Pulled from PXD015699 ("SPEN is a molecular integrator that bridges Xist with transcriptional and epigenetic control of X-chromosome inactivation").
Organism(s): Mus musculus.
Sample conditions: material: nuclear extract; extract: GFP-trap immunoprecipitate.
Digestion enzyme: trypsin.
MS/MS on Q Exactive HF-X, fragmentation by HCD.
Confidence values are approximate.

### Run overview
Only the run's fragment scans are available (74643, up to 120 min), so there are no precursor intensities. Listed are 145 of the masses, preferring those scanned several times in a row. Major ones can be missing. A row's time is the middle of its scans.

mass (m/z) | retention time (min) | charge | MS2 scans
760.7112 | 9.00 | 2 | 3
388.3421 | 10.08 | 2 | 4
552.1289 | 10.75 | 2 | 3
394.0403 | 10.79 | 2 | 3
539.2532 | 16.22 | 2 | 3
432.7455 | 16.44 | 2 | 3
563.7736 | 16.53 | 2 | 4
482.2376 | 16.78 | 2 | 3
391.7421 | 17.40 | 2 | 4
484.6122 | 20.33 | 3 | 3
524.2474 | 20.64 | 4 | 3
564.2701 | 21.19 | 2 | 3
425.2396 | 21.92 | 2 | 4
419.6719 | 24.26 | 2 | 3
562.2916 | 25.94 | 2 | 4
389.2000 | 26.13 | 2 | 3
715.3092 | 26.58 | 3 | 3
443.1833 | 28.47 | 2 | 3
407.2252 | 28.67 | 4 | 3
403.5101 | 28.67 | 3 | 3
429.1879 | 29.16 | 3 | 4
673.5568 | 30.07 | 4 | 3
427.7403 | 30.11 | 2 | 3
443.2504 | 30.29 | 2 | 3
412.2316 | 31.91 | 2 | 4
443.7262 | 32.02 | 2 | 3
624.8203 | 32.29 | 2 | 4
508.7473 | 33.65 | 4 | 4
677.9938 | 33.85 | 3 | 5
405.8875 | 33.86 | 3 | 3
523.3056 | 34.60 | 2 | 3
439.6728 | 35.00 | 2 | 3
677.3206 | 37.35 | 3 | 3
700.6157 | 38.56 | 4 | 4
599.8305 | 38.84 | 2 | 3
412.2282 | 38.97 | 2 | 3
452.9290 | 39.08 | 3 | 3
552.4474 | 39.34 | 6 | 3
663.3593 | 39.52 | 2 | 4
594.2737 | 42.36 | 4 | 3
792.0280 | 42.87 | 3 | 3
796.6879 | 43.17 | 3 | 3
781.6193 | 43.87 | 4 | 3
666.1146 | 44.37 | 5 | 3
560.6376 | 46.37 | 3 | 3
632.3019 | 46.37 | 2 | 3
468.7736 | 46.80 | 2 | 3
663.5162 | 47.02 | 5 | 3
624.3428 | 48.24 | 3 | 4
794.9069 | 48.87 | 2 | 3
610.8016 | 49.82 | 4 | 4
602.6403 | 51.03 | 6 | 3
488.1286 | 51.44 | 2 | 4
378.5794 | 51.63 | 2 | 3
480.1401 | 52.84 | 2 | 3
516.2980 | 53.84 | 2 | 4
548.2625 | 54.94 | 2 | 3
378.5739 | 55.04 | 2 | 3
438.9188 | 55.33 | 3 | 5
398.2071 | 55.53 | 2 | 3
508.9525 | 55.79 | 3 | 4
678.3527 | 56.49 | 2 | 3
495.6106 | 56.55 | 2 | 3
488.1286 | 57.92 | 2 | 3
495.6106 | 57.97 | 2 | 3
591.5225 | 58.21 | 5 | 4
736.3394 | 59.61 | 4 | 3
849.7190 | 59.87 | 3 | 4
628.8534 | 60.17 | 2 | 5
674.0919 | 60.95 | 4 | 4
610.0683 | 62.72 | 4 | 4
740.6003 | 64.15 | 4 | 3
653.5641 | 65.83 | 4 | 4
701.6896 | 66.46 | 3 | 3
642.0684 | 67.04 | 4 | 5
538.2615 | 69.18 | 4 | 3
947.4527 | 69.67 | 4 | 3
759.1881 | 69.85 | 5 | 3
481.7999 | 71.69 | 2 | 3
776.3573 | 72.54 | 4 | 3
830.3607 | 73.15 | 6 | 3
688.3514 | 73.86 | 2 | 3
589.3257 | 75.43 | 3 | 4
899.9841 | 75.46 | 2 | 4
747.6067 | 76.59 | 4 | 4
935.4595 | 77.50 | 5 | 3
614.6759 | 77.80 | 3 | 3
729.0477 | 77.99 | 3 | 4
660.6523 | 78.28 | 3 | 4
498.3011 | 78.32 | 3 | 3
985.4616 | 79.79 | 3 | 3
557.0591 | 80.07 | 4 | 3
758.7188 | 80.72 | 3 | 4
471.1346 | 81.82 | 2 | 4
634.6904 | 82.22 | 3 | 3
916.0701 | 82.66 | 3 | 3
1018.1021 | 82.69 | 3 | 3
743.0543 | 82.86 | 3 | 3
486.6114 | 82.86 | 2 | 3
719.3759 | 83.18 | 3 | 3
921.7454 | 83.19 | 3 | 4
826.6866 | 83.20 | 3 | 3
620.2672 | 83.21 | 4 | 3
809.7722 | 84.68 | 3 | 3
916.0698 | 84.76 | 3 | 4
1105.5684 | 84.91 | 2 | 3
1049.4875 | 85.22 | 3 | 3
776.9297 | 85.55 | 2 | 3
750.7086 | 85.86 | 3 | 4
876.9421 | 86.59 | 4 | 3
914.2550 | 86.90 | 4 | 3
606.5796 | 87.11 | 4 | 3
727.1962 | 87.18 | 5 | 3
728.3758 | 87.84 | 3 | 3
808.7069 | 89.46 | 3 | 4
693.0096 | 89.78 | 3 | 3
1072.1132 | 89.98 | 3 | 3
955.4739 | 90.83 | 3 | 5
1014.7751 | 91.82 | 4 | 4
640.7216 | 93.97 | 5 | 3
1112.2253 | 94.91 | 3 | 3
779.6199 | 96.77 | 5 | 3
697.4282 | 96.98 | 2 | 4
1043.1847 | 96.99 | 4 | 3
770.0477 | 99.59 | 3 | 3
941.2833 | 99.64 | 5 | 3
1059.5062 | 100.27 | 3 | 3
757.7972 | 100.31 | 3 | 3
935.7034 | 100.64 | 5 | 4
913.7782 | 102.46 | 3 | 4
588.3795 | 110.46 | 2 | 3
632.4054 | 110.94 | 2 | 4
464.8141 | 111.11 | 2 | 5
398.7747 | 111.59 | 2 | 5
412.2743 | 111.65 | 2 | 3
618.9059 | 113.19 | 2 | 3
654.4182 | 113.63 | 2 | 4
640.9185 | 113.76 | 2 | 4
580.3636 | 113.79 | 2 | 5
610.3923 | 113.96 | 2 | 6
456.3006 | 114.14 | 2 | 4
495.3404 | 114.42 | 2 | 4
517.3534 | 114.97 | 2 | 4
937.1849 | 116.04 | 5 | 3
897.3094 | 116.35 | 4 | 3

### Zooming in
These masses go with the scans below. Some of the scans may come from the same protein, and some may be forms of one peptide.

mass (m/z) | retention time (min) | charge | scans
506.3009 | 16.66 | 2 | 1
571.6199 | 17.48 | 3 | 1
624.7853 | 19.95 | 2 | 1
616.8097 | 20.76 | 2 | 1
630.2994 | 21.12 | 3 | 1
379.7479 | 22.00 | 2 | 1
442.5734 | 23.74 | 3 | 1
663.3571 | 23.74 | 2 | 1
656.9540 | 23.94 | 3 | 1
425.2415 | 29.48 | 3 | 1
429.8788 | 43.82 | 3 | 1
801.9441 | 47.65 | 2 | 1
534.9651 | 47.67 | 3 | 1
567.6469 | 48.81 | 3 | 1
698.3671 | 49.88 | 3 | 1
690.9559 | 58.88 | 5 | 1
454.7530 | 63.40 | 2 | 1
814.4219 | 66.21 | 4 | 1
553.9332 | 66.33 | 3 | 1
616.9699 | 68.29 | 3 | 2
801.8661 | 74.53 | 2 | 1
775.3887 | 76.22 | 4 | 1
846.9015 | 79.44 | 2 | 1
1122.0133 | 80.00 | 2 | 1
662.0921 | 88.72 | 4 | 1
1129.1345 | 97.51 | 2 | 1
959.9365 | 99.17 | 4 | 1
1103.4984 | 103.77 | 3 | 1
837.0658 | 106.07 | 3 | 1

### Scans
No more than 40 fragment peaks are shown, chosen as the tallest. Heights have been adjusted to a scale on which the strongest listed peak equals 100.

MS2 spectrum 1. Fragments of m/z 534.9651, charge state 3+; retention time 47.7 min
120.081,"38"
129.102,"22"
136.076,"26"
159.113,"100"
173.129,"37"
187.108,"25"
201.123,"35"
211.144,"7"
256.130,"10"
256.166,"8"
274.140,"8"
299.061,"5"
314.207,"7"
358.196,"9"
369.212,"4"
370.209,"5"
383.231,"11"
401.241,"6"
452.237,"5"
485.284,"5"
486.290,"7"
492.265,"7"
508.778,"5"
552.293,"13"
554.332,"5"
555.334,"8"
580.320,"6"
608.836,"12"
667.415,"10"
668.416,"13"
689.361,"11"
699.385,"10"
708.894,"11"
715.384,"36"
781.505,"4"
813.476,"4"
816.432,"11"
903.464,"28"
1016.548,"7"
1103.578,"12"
Assigned peaks:
y1-H2O+ 129.10
a2+ 159.11
int SL-CO 173.13
b2+ 187.11
int SL 201.12
b3-H2O+ 256.13
b3+ 274.14
int SLL 314.21
y6++ 358.20
b4-H2O+ 369.21
int SLLS 401.24
y8++ 452.24
y9++ 508.78
y10++ 552.29
y11++ 608.84
y13++ 708.89
y6+ 715.38
y7+ 816.43
y8+ 903.46
y9+ 1016.55
y10+ 1103.58
Top hit: SVSLLSLSTPNSNRK, 0.99

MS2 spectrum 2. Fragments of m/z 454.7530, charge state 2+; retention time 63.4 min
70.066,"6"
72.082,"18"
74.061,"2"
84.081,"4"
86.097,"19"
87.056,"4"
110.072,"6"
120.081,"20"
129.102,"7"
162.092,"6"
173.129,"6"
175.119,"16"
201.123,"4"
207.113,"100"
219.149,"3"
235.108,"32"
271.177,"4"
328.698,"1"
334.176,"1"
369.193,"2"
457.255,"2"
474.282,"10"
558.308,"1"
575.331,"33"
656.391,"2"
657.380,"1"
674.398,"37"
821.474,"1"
Assigned peaks:
Imm-V 72.08
Imm-T 74.06
Imm-L/I 86.10
Imm-F 120.08
int VT-CO 173.13
y1+ 175.12
int VT 201.12
a2+ 207.11
b2+ 235.11
y2-NH3+ 271.18
y5-H2O++ 328.70
b3+ 334.18
y3-NH3+ 457.26
y3+ 474.28
y4-NH3+ 558.31
y4+ 575.33
y5-H2O+ 656.39
y5+ 674.40
y6+ 821.47
Top hit: SFVTWLR, 0.99

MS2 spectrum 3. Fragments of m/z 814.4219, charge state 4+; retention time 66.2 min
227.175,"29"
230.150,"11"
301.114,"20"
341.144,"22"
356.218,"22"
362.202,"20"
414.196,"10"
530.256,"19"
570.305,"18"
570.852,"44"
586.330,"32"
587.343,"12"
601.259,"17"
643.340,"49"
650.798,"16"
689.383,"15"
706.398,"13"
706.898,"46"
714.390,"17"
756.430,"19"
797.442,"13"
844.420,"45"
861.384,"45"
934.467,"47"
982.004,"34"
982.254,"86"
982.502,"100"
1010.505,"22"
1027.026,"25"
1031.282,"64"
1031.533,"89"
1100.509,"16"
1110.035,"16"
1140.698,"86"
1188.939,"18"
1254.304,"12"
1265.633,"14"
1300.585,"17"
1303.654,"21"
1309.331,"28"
Assigned peaks: none made
Top hit: no reliable match

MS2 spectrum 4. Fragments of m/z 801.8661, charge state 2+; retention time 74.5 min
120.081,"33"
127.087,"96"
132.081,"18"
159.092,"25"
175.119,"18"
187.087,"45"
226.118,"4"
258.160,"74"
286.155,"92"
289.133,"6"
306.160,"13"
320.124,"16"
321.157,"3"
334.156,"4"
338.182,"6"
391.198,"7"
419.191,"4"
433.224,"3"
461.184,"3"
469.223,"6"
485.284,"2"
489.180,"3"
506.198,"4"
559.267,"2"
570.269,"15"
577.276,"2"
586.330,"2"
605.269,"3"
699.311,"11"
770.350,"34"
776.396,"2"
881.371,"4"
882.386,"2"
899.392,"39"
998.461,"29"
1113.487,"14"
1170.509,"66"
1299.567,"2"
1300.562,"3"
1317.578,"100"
Assigned peaks:
Imm-F 120.08
Imm-W 159.09
y1+ 175.12
a2+ 258.16
b2+ 286.16
int WF-CO 306.16
int FGD 320.12
y2-NH3+ 321.16
int WF 334.16
y2+ 338.18
int FGDV 419.19
b3+ 433.22
y3+ 469.22
y4+ 570.27
a5+ 577.28
b5+ 605.27
y5+ 699.31
y6+ 770.35
y7+ 899.39
y8+ 998.46
y9+ 1113.49
y10+ 1170.51
y11-H2O+ 1299.57
y11-NH3+ 1300.56
y11+ 1317.58
Top hit: VWFGDVEAETMYR, 0.99

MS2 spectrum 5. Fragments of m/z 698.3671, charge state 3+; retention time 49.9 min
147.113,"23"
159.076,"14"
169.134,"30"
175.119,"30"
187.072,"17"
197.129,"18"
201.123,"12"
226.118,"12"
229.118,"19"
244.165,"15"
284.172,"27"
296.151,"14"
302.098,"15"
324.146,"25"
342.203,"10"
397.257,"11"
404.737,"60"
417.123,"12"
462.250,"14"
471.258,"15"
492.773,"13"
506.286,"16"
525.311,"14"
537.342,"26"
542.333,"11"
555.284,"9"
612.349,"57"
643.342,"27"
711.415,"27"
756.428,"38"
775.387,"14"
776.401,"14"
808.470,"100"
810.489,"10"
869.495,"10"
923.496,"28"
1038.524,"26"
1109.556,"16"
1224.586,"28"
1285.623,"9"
Assigned peaks:
y1+ 147.11
int DA-CO 159.08
int PV-CO 169.13
int DA 187.07
int PV 197.13
int LD-CO 201.12
int LD 229.12
y2+ 284.17
int DAD 302.10
int LLD 342.20
y3+ 397.26
y7++ 404.74
int DADD 417.12
y8++ 462.25
b4+ 471.26
b9++ 492.77
y4+ 525.31
y10++ 555.28
y5+ 612.35
b6+ 643.34
y6+ 711.42
b7+ 756.43
y7+ 808.47
y8+ 923.50
y9+ 1038.52
y10+ 1109.56
y11+ 1224.59
b12+ 1285.62
Top hit: VDKQTALLDADDPVSQLHK, 0.99

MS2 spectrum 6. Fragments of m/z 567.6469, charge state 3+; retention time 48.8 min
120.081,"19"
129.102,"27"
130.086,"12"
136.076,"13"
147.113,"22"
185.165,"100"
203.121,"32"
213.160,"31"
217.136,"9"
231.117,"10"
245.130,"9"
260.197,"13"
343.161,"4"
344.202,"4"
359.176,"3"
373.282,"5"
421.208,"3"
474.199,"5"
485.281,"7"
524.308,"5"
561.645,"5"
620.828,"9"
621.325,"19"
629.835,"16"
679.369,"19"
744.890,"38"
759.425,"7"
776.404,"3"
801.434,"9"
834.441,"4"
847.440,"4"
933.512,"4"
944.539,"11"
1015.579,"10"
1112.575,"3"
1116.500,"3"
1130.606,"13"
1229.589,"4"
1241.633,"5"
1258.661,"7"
Assigned peaks:
y1-H2O+ 129.10
y1-NH3+ 130.09
y1+ 147.11
a2+ 185.17
int MV-CO 203.12
b2+ 213.16
int IM-CO 217.14
int MV 231.12
int IM 245.13
y2+ 260.20
int VQD 343.16
b3+ 344.20
int MVQ 359.18
y3+ 373.28
int MVQD 474.20
precursor-H2O+++ 561.65
y11-H2O++ 620.83
y11-NH3++ 621.33
y11++ 629.84
y12++ 679.37
y13++ 744.89
y6+ 759.43
y14++ 801.43
y8+ 944.54
y9+ 1015.58
y10+ 1130.61
y11-NH3+ 1241.63
y11+ 1258.66
Top hit: VIMVQDAGKQEELLK, 0.99

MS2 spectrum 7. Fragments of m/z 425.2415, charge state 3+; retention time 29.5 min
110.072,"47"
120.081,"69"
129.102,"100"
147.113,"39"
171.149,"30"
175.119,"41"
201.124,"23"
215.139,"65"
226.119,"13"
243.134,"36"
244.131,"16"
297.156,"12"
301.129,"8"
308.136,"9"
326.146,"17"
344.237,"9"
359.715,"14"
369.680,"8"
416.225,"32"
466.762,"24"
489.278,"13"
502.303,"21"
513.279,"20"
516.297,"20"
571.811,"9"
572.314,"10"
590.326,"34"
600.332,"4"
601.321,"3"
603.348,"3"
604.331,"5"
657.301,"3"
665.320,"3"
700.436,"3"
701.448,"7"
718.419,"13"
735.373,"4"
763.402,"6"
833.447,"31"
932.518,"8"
Assigned peaks:
y1+ 175.12
a2+ 215.14
b2+ 243.13
y6++ 359.72
y8++ 466.76
y4+ 489.28
y9++ 516.30
y10-H2O++ 571.81
y5-H2O+ 572.31
y5+ 590.33
y6+ 718.42
y7+ 833.45
y8+ 932.52
Top hit: LEVVDKTQVSR, 0.99

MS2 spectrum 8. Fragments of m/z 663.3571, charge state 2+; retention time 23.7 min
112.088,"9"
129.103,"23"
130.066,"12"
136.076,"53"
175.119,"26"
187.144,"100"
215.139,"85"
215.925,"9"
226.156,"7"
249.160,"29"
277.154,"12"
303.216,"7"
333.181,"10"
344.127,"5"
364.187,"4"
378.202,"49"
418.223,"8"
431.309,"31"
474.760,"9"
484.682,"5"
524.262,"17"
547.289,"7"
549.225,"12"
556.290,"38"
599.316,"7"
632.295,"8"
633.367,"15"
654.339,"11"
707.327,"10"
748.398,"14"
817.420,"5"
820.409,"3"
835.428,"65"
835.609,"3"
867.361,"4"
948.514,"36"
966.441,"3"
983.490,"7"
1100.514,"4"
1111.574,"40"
Assigned peaks:
Imm-R-NH3 112.09
y1-H2O+ 129.10
Imm-Y 136.08
a2+ 187.14
b2+ 215.14
int LY-CO 249.16
int LY 277.15
y2+ 303.22
int YIS 364.19
b3+ 378.20
y3+ 431.31
y8++ 474.76
y9-H2O++ 547.29
y9++ 556.29
y5+ 633.37
y6+ 748.40
y7-H2O+ 817.42
y7+ 835.43
y8+ 948.51
y9+ 1111.57
Top hit: TLYISDSDKRK, 0.99

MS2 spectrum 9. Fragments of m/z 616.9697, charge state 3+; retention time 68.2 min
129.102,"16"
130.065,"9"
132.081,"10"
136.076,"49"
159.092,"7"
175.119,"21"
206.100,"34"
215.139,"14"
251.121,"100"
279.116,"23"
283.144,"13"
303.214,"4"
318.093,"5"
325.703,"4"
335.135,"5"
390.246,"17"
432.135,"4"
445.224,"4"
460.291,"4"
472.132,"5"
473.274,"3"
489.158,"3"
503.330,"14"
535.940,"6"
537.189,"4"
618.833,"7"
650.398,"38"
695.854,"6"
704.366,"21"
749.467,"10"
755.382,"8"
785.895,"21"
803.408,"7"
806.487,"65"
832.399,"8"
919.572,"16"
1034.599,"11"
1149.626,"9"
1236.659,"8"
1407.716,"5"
Assigned peaks:
Imm-Y 136.08
y1+ 175.12
a2+ 251.12
b2+ 279.12
y2+ 303.21
int SDD 318.09
y5++ 325.70
int YGN 335.14
y3+ 390.25
int NSDD 432.14
y8++ 460.29
y4+ 503.33
y11++ 618.83
y5+ 650.40
y13-NH3++ 695.85
y13++ 704.37
y6+ 749.47
y14++ 785.90
y7+ 806.49
y8+ 919.57
y9+ 1034.60
y10+ 1149.63
y11+ 1236.66
y13+ 1407.72
Top hit: MFYGNSDDIGVFLSKR, 0.99

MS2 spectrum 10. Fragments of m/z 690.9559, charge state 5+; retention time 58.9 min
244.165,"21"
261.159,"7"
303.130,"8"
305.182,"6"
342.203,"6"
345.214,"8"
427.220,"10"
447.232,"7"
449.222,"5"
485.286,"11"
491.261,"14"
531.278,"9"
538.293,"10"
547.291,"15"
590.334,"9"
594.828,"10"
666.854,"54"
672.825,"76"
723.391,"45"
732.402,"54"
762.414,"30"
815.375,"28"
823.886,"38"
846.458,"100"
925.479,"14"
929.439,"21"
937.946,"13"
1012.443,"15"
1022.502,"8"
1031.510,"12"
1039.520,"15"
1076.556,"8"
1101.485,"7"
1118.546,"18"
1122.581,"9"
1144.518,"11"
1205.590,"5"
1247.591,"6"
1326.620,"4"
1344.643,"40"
Assigned peaks:
y2+ 244.17
int SNT 303.13
int LLD 342.20
y3+ 345.21
b8++ 447.23
y5+ 531.28
b10++ 547.29
b11-H2O++ 594.83
b13-H2O++ 666.85
y12++ 672.83
b14-H2O++ 723.39
b14++ 732.40
y15-NH3++ 815.38
y15++ 823.89
b16++ 846.46
y17++ 937.95
y9+ 1031.51
b10-NH3+ 1076.56
y10+ 1118.55
y11+ 1247.59
y12+ 1344.64
Top hit: KRPSAEHSLSIGSLLDISNTPESSIHYGETPK, 0.90
Probably mixed in: LFTAHNNMTNYATVWASK (3+), giving b2+ 261.16, y3+ 305.18, y4+ 491.26, y5+ 590.33, y7+ 762.41, y8+ 925.48, y9+ 1039.52, b10+ 1144.52

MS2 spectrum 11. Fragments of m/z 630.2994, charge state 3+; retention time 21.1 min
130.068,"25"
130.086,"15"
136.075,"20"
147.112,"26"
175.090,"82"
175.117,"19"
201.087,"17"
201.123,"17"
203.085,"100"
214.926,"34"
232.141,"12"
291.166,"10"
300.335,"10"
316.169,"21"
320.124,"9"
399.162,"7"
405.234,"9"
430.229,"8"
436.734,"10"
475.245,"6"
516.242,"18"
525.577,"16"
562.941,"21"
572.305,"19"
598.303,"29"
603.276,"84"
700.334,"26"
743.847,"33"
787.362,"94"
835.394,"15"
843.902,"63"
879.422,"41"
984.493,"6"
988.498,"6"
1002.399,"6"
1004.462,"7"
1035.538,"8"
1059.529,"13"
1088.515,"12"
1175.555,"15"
Assigned peaks:
y1-NH3+ 130.09
y1+ 147.11
a2+ 175.09
int LS 201.12
b2+ 203.09
y3+ 291.17
b3+ 316.17
int SSSH 399.16
y9++ 436.73
y5+ 475.25
y17+++ 562.94
y6+ 572.31
y14++ 700.33
y15++ 743.85
y16++ 787.36
y17-NH3++ 835.39
y17++ 843.90
y18++ 879.42
y11+ 1088.52
y12+ 1175.56
Top hit: MALSSSHSSEGRSPPSSGK, 0.99

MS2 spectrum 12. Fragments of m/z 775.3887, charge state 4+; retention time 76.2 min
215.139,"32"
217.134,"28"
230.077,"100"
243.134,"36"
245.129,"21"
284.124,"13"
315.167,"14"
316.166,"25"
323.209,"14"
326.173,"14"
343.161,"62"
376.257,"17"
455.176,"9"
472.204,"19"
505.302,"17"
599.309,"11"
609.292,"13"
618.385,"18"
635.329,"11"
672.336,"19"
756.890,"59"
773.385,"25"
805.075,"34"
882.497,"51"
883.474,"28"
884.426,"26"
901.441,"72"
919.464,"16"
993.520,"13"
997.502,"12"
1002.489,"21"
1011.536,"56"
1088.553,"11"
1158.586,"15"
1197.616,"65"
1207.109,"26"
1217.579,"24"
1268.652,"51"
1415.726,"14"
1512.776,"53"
Assigned peaks:
int LT 215.14
int PF-CO 217.13
b2+ 230.08
int IE 243.13
int PF 245.13
a3+ 315.17
int PFA 316.17
int PPK 323.21
b3+ 343.16
y3+ 376.26
b4-NH3+ 455.18
b4+ 472.20
y4+ 505.30
y9++ 599.31
y5+ 618.39
int PPKGYE 672.34
y12++ 756.89
y20+++ 805.08
y7+ 882.50
y23+++ 919.46
y8-H2O+ 993.52
y8+ 1011.54
y19++ 1158.59
y9+ 1197.62
y20++ 1207.11
y10+ 1268.65
y11+ 1415.73
y12+ 1512.78
Top hit: NDIELTPPKGYETQPFAWETYLEKTK, 0.99

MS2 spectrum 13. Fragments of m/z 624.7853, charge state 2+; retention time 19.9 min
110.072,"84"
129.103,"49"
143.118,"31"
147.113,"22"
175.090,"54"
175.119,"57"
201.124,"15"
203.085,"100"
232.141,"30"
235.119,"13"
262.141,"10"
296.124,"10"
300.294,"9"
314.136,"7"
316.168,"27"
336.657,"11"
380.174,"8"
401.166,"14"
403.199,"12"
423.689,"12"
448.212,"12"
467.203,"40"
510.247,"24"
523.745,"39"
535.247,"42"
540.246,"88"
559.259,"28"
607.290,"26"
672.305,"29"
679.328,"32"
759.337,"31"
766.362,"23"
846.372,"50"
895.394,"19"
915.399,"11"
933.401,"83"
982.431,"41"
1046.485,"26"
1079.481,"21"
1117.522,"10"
Against scan 11, this peptide measures about 640.32 Da lighter. Recurring here: that scan's b2+ and b3+. Shifted by that mass, divided by the ion's charge: that scan's y12+ to 535.25 (y5+ here), y14++ to 380.17 (y7++ here), y15++ to 423.69 (y8++ here), y16++ to 467.20 (y9++ here), y17++ to 523.75 (y10++ here).
Assigned peaks:
Imm-H 110.07
a2+ 175.09
y1+ 175.12
int LS 201.12
b2+ 203.09
y2+ 232.14
b3+ 316.17
y6++ 336.66
y7++ 380.17
b4+ 403.20
y8++ 423.69
y4+ 448.21
y9++ 467.20
y10++ 523.75
y5+ 535.25
y11++ 559.26
y6+ 672.31
y7+ 759.34
y8+ 846.37
y9-H2O+ 915.40
y9+ 933.40
y10+ 1046.49
y11+ 1117.52
Top hit: MALSSSHSSEGR, 0.99
Probably mixed in: AVPSESPSSSSSK (2+), giving y1+ 147.11, y7+ 679.33, y9+ 895.39, y10+ 982.43, y11+ 1079.48

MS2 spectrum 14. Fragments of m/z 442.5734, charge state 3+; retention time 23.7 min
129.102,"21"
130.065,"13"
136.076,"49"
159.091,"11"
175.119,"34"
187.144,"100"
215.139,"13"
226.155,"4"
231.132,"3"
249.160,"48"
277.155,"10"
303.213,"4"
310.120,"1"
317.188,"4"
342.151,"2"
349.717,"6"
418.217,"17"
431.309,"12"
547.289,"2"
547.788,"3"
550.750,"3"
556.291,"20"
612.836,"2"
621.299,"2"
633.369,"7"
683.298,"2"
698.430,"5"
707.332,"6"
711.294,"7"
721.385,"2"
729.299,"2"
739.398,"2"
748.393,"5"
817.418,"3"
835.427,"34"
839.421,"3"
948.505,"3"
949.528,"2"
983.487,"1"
The same neutral mass as scan 8, at another charge and at about the same time. Recurring here: that scan's b2+, y2+, y3+, y5+, y6+, y7+, y8+ and y9++.
Assigned peaks:
y1-H2O+ 129.10
Imm-Y 136.08
a2+ 187.14
b2+ 215.14
int LY-CO 249.16
int LY 277.16
y2+ 303.21
y5++ 317.19
y7++ 418.22
y3+ 431.31
y9-H2O++ 547.29
y9++ 556.29
y10++ 612.84
y5+ 633.37
y6+ 748.39
y7-H2O+ 817.42
y7+ 835.43
y8+ 948.51
Top hit: TLYISDSDKRK, 0.99

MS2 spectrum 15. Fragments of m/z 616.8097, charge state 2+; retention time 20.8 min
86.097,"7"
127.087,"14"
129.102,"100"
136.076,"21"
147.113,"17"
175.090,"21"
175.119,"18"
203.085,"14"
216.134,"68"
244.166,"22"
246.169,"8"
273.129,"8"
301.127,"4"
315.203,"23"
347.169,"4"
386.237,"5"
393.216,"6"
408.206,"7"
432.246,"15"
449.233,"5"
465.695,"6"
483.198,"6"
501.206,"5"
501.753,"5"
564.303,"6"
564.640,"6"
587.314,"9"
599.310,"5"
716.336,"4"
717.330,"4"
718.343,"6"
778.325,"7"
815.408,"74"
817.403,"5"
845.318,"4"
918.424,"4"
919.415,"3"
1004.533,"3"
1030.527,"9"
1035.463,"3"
Assigned peaks:
y1-H2O+ 129.10
y1+ 147.11
a2+ 175.09
b2+ 203.09
y3+ 315.20
y4+ 386.24
y9++ 408.21
y7+ 587.31
y8+ 718.34
y9+ 815.41
b10+ 918.42
y11+ 1030.53
Top hit: AMSKPMGGSAPAK, 0.99

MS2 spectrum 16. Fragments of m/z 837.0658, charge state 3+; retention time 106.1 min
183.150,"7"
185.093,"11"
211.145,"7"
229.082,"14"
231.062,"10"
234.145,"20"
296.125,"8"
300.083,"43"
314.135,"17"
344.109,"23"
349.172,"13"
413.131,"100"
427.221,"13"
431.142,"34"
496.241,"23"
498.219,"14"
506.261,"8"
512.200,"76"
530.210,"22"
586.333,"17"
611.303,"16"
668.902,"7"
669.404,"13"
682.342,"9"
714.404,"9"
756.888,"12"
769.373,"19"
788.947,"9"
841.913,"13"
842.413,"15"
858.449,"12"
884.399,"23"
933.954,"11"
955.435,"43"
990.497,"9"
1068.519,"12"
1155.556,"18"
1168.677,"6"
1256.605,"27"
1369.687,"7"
Assigned peaks:
int LP-CO 183.15
int PS 185.09
int LP 211.15
b2+ 229.08
int DD 231.06
y2+ 234.15
int PSE-H2O 296.13
int PSE 314.14
b3+ 344.11
y3+ 349.17
b4-H2O+ 413.13
int PSEI 427.22
b4+ 431.14
y4+ 496.24
int PSPSE 498.22
b5-H2O+ 512.20
b5+ 530.21
int PSPSEI 611.30
y6+ 682.34
y7+ 769.37
y16++ 841.91
y16++ isotope 842.41
y8+ 884.40
y18++ 933.95
y9+ 955.44
y19++ 990.50
y10+ 1068.52
y11+ 1155.56
y12+ 1256.61
y13+ 1369.69
Top hit: [Acetyl]-ADDSVLPSPSEITSLADSSVFDSK, 0.99

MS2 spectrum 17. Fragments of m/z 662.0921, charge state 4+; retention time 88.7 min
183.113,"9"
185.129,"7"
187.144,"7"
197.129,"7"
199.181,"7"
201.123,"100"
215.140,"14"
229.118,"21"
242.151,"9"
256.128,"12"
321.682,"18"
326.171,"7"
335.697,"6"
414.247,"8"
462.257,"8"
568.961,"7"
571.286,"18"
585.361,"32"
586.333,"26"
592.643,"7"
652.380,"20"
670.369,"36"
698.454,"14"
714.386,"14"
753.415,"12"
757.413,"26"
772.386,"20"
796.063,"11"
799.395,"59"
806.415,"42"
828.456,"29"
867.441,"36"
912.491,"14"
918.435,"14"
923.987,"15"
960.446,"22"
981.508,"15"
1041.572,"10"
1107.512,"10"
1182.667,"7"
Assigned peaks: none made
Top hit: unidentified

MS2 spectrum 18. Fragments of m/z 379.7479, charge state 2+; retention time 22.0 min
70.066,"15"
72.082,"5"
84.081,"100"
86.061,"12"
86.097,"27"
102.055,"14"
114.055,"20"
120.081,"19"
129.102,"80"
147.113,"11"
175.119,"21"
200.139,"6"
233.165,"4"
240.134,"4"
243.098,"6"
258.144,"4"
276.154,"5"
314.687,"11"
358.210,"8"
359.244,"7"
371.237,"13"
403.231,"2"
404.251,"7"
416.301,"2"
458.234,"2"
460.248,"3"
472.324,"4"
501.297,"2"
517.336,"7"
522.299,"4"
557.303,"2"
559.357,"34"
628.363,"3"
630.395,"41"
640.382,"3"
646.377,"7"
Assigned peaks:
Imm-K-NH3 84.08
Imm-L/I 86.10
y1+ 175.12
b2+ 200.14
y3+ 359.24
precursor-NH3++ 371.24
y4+ 472.32
y5+ 559.36
y6+ 630.40
Top hit: KASILAR, 0.98

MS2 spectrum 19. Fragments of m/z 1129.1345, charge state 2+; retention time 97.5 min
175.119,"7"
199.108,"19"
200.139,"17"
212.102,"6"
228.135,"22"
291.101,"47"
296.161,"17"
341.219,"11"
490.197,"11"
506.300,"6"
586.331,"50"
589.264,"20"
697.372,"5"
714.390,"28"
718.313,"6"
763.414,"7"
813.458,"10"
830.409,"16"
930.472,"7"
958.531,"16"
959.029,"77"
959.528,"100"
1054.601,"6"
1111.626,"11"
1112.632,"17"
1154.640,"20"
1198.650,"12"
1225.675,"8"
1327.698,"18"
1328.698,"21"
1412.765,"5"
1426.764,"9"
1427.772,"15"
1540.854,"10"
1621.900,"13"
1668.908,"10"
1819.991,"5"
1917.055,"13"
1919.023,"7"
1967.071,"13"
Assigned peaks:
a2+ 200.14
b2+ 228.14
int PPT 296.16
b3+ 341.22
int PPTPI 506.30
y13-H2O++ 697.37
y9+ 958.53
y18++ 959.03
y18++ isotope 959.53
y11+ 1154.64
y12+ 1225.68
y15+ 1621.90
y17+ 1819.99
y18+ 1917.06
Top hit: NILPPTPIWAPVPNLSAELSK, 0.90

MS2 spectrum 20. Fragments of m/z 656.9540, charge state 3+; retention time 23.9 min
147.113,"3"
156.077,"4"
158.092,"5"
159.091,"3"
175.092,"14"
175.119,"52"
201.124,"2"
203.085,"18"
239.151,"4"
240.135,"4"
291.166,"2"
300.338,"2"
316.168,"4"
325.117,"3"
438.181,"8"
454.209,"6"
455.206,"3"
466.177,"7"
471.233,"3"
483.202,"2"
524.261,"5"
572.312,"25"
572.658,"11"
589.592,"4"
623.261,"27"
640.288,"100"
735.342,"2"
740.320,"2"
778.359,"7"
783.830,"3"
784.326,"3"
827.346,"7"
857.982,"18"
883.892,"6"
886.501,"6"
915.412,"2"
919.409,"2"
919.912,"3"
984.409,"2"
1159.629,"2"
Compared with scan 11, the neutral mass is about 79.96 Da heavier. The peaks in common include scan 11's b2+, b3+, y1+, y3+ and y6+. Moved by the same mass, divided by the ion's charge: that scan's y14++ to 740.32, y15++ to 783.83, y16++ to 827.35, y17++ to 883.89, y17+++ to 589.59.
Assigned peaks:
y1+ 147.11
a2+ 175.09
b2+ 203.09
y3+ 291.17
b3+ 316.17
y6+ 572.31
y17+++ 589.59
y14++ 740.32
y16-H3PO4++ 778.36
y15++ 783.83
y15++ isotope 784.33
y16++ 827.35
y17++ 883.89
y18++ 919.41
y18++ isotope 919.91
Top hit: MALSSSHSSEGRS[Phospho]PPSSGK, 0.55; MALSSSHSS[Phospho]EGRSPPSSGK, 0.10; MALSSS[Phospho]HSSEGRSPPSSGK, 0.10; MALSSSHS[Phospho]SEGRSPPSSGK, 0.10
Too few site-determining ions to place the modification firmly.

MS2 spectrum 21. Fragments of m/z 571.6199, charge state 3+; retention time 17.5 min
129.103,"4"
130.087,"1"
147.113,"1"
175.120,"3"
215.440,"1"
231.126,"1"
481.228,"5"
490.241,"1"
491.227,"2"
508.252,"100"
Assigned peaks:
y1-H2O+ 129.10
y1-NH3+ 130.09
y1+ 147.11
Top hit: KHTADENPDKSTLEK, 0.60

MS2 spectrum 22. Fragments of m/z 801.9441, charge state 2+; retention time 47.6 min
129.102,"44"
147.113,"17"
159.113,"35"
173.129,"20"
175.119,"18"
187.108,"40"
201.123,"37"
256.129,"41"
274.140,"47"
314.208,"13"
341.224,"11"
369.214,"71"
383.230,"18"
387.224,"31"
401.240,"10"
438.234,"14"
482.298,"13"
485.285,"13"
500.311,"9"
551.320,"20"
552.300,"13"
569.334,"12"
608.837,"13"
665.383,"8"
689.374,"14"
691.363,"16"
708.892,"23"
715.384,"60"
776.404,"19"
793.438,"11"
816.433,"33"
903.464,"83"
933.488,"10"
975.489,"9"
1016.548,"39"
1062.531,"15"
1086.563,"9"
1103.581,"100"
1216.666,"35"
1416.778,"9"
The same neutral mass as scan 1, at another charge and at about the same time. The peaks in common include that scan's y6+, y7+, y8+, y9+, y10+, y10++, y11++ and y13++.
Assigned peaks:
y1-H2O+ 129.10
y1+ 147.11
a2+ 159.11
int SL-CO 173.13
b2+ 187.11
int SL 201.12
b3-H2O+ 256.13
b3+ 274.14
int SLL 314.21
b4-H2O+ 369.21
b4+ 387.22
int SLLS 401.24
b5-H2O+ 482.30
b5+ 500.31
y10++ 552.30
b6-H2O+ 569.33
y11++ 608.84
y12++ 665.38
y13++ 708.89
y6+ 715.38
precursor-NH3++ 793.44
y7+ 816.43
y8+ 903.46
y9+ 1016.55
y10-NH3+ 1086.56
y10+ 1103.58
y11+ 1216.67
y13+ 1416.78
Top hit: SVSLLSLSTPNSNRK, 0.99

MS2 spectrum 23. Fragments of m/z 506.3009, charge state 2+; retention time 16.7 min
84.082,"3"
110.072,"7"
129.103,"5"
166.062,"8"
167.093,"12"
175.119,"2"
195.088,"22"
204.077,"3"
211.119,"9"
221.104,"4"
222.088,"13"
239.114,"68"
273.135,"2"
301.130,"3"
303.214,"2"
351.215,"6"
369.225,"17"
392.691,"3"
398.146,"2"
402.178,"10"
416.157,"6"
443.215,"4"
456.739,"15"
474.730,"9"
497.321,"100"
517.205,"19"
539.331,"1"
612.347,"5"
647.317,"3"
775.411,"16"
Assigned peaks:
Imm-K-NH3 84.08
y1+ 175.12
y7-NH3++ 369.23
y5+ 539.33
Top hit: KESKPLPGR, 0.90

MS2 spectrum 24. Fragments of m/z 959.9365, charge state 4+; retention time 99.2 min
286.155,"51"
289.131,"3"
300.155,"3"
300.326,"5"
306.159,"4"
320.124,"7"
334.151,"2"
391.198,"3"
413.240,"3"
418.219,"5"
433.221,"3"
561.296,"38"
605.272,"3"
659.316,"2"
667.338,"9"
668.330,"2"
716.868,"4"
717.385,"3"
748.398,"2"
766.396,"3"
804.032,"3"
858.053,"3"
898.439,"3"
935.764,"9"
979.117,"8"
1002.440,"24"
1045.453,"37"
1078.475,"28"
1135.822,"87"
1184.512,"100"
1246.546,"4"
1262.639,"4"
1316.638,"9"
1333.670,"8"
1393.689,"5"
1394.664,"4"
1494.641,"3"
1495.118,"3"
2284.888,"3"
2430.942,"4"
Assigned peaks:
b2+ 286.16
int FGD 320.12
y3+ 418.22
b3+ 433.22
y9++ 561.30
b5+ 605.27
y11++ 667.34
y12++ 716.87
y13++ 766.40
y31+++ 1184.51
y32+++ 1246.55
y11-NH3+ 1316.64
y11+ 1333.67
Top hit: VWFGDVE[Dehydrated]AETMYRCGESM[Oxidation]LCVVPDISAFREGWR, 0.10; VWFGDVEAE[Dehydrated]TM[Oxidation]YRCGESMLCVVPDISAFREGWR, 0.05; VWFGDVEAETM[Oxidation]YRCGE[Dehydrated]SMLCVVPDISAFREGWR, 0.05; VWFGDVE[Dehydrated]AETM[Oxidation]YRCGESMLCVVPDISAFREGWR, 0.05
Too few site-determining ions to place the modification firmly.

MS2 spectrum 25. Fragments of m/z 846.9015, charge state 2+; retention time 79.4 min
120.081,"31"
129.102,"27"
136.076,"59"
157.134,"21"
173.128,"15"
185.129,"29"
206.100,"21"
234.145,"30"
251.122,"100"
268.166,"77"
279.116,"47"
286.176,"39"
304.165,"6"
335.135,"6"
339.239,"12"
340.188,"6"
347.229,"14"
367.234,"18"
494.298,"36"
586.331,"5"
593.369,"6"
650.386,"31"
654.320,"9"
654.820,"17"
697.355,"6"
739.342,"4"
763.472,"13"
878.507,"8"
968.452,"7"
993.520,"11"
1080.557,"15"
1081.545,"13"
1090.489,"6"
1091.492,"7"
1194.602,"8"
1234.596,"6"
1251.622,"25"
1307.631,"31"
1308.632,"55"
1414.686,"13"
Relative to scan 9, this peptide measures about 156.10 Da lighter. Recurring here: scan 9's b2+. Moved by the same mass: that scan's y3+ to 234.15 (y2+ here), y4+ to 347.23 (y3+ here), y5+ to 494.30 (y4+ here), y6+ to 593.37 (y5+ here), y7+ to 650.39 (y6+ here).
Assigned peaks:
Imm-F 120.08
y1-H2O+ 129.10
Imm-Y 136.08
y2+ 234.15
a2+ 251.12
b2+ 279.12
int GVF 304.17
int YGN 335.14
y3+ 347.23
y4+ 494.30
y5+ 593.37
y6+ 650.39
y7+ 763.47
y8+ 878.51
y9+ 993.52
y10+ 1080.56
y11+ 1194.60
y12-NH3+ 1234.60
y12+ 1251.62
y13+ 1414.69
Top hit: MFYGNSDDIGVFLSK, 0.99
Probably mixed in: ALTVPELTQQMFDAK (2+), giving b2+ 185.13, b3+ 286.18, y6+ 739.34, y8+ 968.45, y11+ 1307.63

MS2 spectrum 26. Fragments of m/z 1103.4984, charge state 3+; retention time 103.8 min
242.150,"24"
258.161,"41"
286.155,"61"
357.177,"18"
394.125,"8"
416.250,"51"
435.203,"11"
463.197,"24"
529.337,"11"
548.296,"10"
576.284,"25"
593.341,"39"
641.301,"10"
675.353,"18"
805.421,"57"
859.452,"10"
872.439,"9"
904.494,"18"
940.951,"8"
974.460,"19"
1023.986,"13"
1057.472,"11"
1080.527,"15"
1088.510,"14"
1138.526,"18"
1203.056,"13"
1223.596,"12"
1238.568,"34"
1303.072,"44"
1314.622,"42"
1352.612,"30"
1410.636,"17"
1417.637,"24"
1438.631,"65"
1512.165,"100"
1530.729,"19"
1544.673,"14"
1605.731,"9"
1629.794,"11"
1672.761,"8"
Assigned peaks:
a2+ 258.16
b2+ 286.16
y5+ 593.34
y7+ 805.42
y8+ 904.49
y17++ 940.95
y20++ 1138.53
y21++ 1203.06
y22++ 1238.57
y23++ 1303.07
y24++ 1352.61
y26++ 1438.63
y27++ 1512.17
Top hit: VWFGDVEAETMYRCGE[Dehydrated]SM[Oxidation]LCVVPDISAFR, 0.15; VWFGDVEAETMYRCGES[Dehydrated]M[Oxidation]LCVVPDISAFR, 0.15
Too few site-determining ions to place the modification firmly.

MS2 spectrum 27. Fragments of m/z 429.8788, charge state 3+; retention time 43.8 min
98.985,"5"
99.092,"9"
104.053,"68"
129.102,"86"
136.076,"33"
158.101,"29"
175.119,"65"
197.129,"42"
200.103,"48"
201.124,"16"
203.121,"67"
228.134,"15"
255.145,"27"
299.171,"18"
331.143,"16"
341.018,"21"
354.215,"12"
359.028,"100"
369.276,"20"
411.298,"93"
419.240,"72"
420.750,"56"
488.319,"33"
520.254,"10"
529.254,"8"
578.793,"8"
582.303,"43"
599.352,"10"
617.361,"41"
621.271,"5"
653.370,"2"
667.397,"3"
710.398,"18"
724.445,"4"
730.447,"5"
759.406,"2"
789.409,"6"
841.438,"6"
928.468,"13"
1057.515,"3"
Assigned peaks:
Imm-M 104.05
Imm-Y 136.08
y1+ 175.12
a2+ 203.12
y3+ 419.24
y8-H2O++ 520.25
y9++ 578.79
y4+ 582.30
y5+ 710.40
y6+ 841.44
y7+ 928.47
y8+ 1057.52
Top hit: MVESMKYPFR, 0.99

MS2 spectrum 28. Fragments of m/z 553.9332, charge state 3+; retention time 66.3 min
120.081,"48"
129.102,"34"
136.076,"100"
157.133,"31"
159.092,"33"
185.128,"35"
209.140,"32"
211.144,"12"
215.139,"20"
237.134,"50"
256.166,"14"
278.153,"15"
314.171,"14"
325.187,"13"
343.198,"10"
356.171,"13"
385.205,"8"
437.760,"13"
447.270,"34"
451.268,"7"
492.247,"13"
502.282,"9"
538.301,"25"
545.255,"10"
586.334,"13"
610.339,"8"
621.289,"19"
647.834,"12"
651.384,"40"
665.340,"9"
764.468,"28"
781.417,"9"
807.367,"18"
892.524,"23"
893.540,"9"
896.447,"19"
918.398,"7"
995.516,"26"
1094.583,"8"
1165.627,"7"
Assigned peaks:
y1-H2O+ 129.10
Imm-Y 136.08
Imm-W 159.09
a2+ 209.14
b2+ 237.13
y2+ 278.15
b4+ 447.27
y4+ 492.25
y5+ 621.29
y6+ 807.37
y7-NH3+ 918.40
Top hit: HVPLYDQWEDVMK, 0.99

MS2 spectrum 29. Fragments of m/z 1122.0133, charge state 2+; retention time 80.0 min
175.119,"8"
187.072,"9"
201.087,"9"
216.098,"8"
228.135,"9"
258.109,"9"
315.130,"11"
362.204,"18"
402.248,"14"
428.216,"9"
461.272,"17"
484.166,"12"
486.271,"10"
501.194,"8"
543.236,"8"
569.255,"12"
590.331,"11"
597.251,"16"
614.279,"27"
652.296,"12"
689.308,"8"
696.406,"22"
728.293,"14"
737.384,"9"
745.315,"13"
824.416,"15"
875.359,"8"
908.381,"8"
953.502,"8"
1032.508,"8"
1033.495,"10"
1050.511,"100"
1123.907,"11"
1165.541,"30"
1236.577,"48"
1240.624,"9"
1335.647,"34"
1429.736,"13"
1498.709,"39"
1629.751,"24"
Assigned peaks:
b2+ 187.07
int AE 201.09
int NT 216.10
int NL 228.14
b3+ 258.11
int AEN 315.13
y3+ 362.20
int AENL 428.22
y4+ 461.27
b5-NH3+ 484.17
b5+ 501.19
b6-NH3+ 597.25
b6+ 614.28
b7-NH3+ 728.29
y6+ 737.38
b7+ 745.32
y7+ 824.42
b8+ 908.38
y9-H2O+ 1032.51
y9+ 1050.51
y10+ 1165.54
y11+ 1236.58
y12+ 1335.65
y13+ 1498.71
y14+ 1629.75
Top hit: ADAENLMYVADPESFEVNTK, 0.99

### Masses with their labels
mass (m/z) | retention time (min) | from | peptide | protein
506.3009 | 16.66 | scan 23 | KESKPLPGR | Ckap5
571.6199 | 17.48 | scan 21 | KHTADENPDKSTLEK (uncertain) | Ect2, if the peptide is right
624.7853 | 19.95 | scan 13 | MALSSSHSSEGR | Ect2
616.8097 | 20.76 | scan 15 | AMSKPMGGSAPAK | Ckap5
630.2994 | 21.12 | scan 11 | MALSSSHSSEGRSPPSSGK | Ect2
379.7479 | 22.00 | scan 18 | KASILAR | L3mbtl2 (or a close relative)
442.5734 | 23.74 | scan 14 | TLYISDSDKRK | Rbpj
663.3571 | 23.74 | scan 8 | TLYISDSDKRK | Rbpj
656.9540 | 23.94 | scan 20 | MALSSSHSSEGRS[Phospho]PPSSGK (uncertain) | Ect2, if the peptide is right
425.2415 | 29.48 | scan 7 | LEVVDKTQVSR | L3mbtl2
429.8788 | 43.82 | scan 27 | MVESMKYPFR | L3mbtl2
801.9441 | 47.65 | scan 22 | SVSLLSLSTPNSNRK | Ect2
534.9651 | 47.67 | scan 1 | SVSLLSLSTPNSNRK | Ect2
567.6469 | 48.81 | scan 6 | VIMVQDAGKQEELLK | Ect2
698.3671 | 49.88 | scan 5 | VDKQTALLDADDPVSQLHK | Rbpj
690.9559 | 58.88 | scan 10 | KRPSAEHSLSIGSLLDISNTPESSIHYGETPK | Ect2
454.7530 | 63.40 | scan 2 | SFVTWLR | Sec24b
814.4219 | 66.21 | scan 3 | no label | -
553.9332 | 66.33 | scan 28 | HVPLYDQWEDVMK | L3mbtl2
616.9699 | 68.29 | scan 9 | MFYGNSDDIGVFLSKR | Rbpj
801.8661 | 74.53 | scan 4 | VWFGDVEAETMYR | Rbpj (or a close relative)
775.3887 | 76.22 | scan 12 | NDIELTPPKGYETQPFAWETYLEKTK | L3mbtl2
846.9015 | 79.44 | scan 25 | MFYGNSDDIGVFLSK | Rbpj
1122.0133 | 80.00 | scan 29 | ADAENLMYVADPESFEVNTK | Ect2
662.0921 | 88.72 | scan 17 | no label | -
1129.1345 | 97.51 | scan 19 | NILPPTPIWAPVPNLSAELSK | Sec24b
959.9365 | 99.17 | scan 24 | VWFGDVE[Dehydrated]AETMYRCGESM[Oxidation]LCVVPDISAFREGWR (only a guess) | Rbpj, if the peptide is right
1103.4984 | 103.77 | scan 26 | VWFGDVEAETMYRCGE[Dehydrated]SM[Oxidation]LCVVPDISAFR (only a guess) | Rbpj, if the peptide is right
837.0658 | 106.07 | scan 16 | [Acetyl]-ADDSVLPSPSEITSLADSSVFDSK | Ect2

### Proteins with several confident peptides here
- Scans 1, 6, 10, 11, 13, 16, 22 and 29: 7 peptides of Protein ECT2 (Ect2, Q07139). These scans cover residues 2-25, 53-67, 365-379, 403-434, 798-817 and 853-871 of its 913 residues. Scans 20 and 21 may belong here too.
- Scans 2 and 19: 2 peptides of SEC24 homolog B, COPII coat complex component (Sec24b, Q80ZX0). These scans cover residues 515-535 and 1195-1201 of its 1251 residues.
- Scans 4, 5, 8, 9, 14 and 25: 5 peptides of Recombining binding protein suppressor of hairless (Rbpj, P31266). These scans cover residues 153-163, 171-186, 293-311 and 410-422 of its 526 residues. 1 of the peptides could also come from a close relative. Scans 24 and 26 may belong here too.
- Scans 7, 12, 18, 27 and 28: 5 peptides of Lethal(3)malignant brain tumor-like protein 2 (L3mbtl2, P59178). These scans cover residues 124-130, 200-212, 315-324, 329-339 and 493-518 of its 703 residues. 1 of the peptides could also come from a close relative.
- Scans 15 and 23: 2 peptides of Cytoskeleton-associated protein 5 (Ckap5, A2AGT5). These scans cover residues 512-520 and 1090-1102 of its 2032 residues.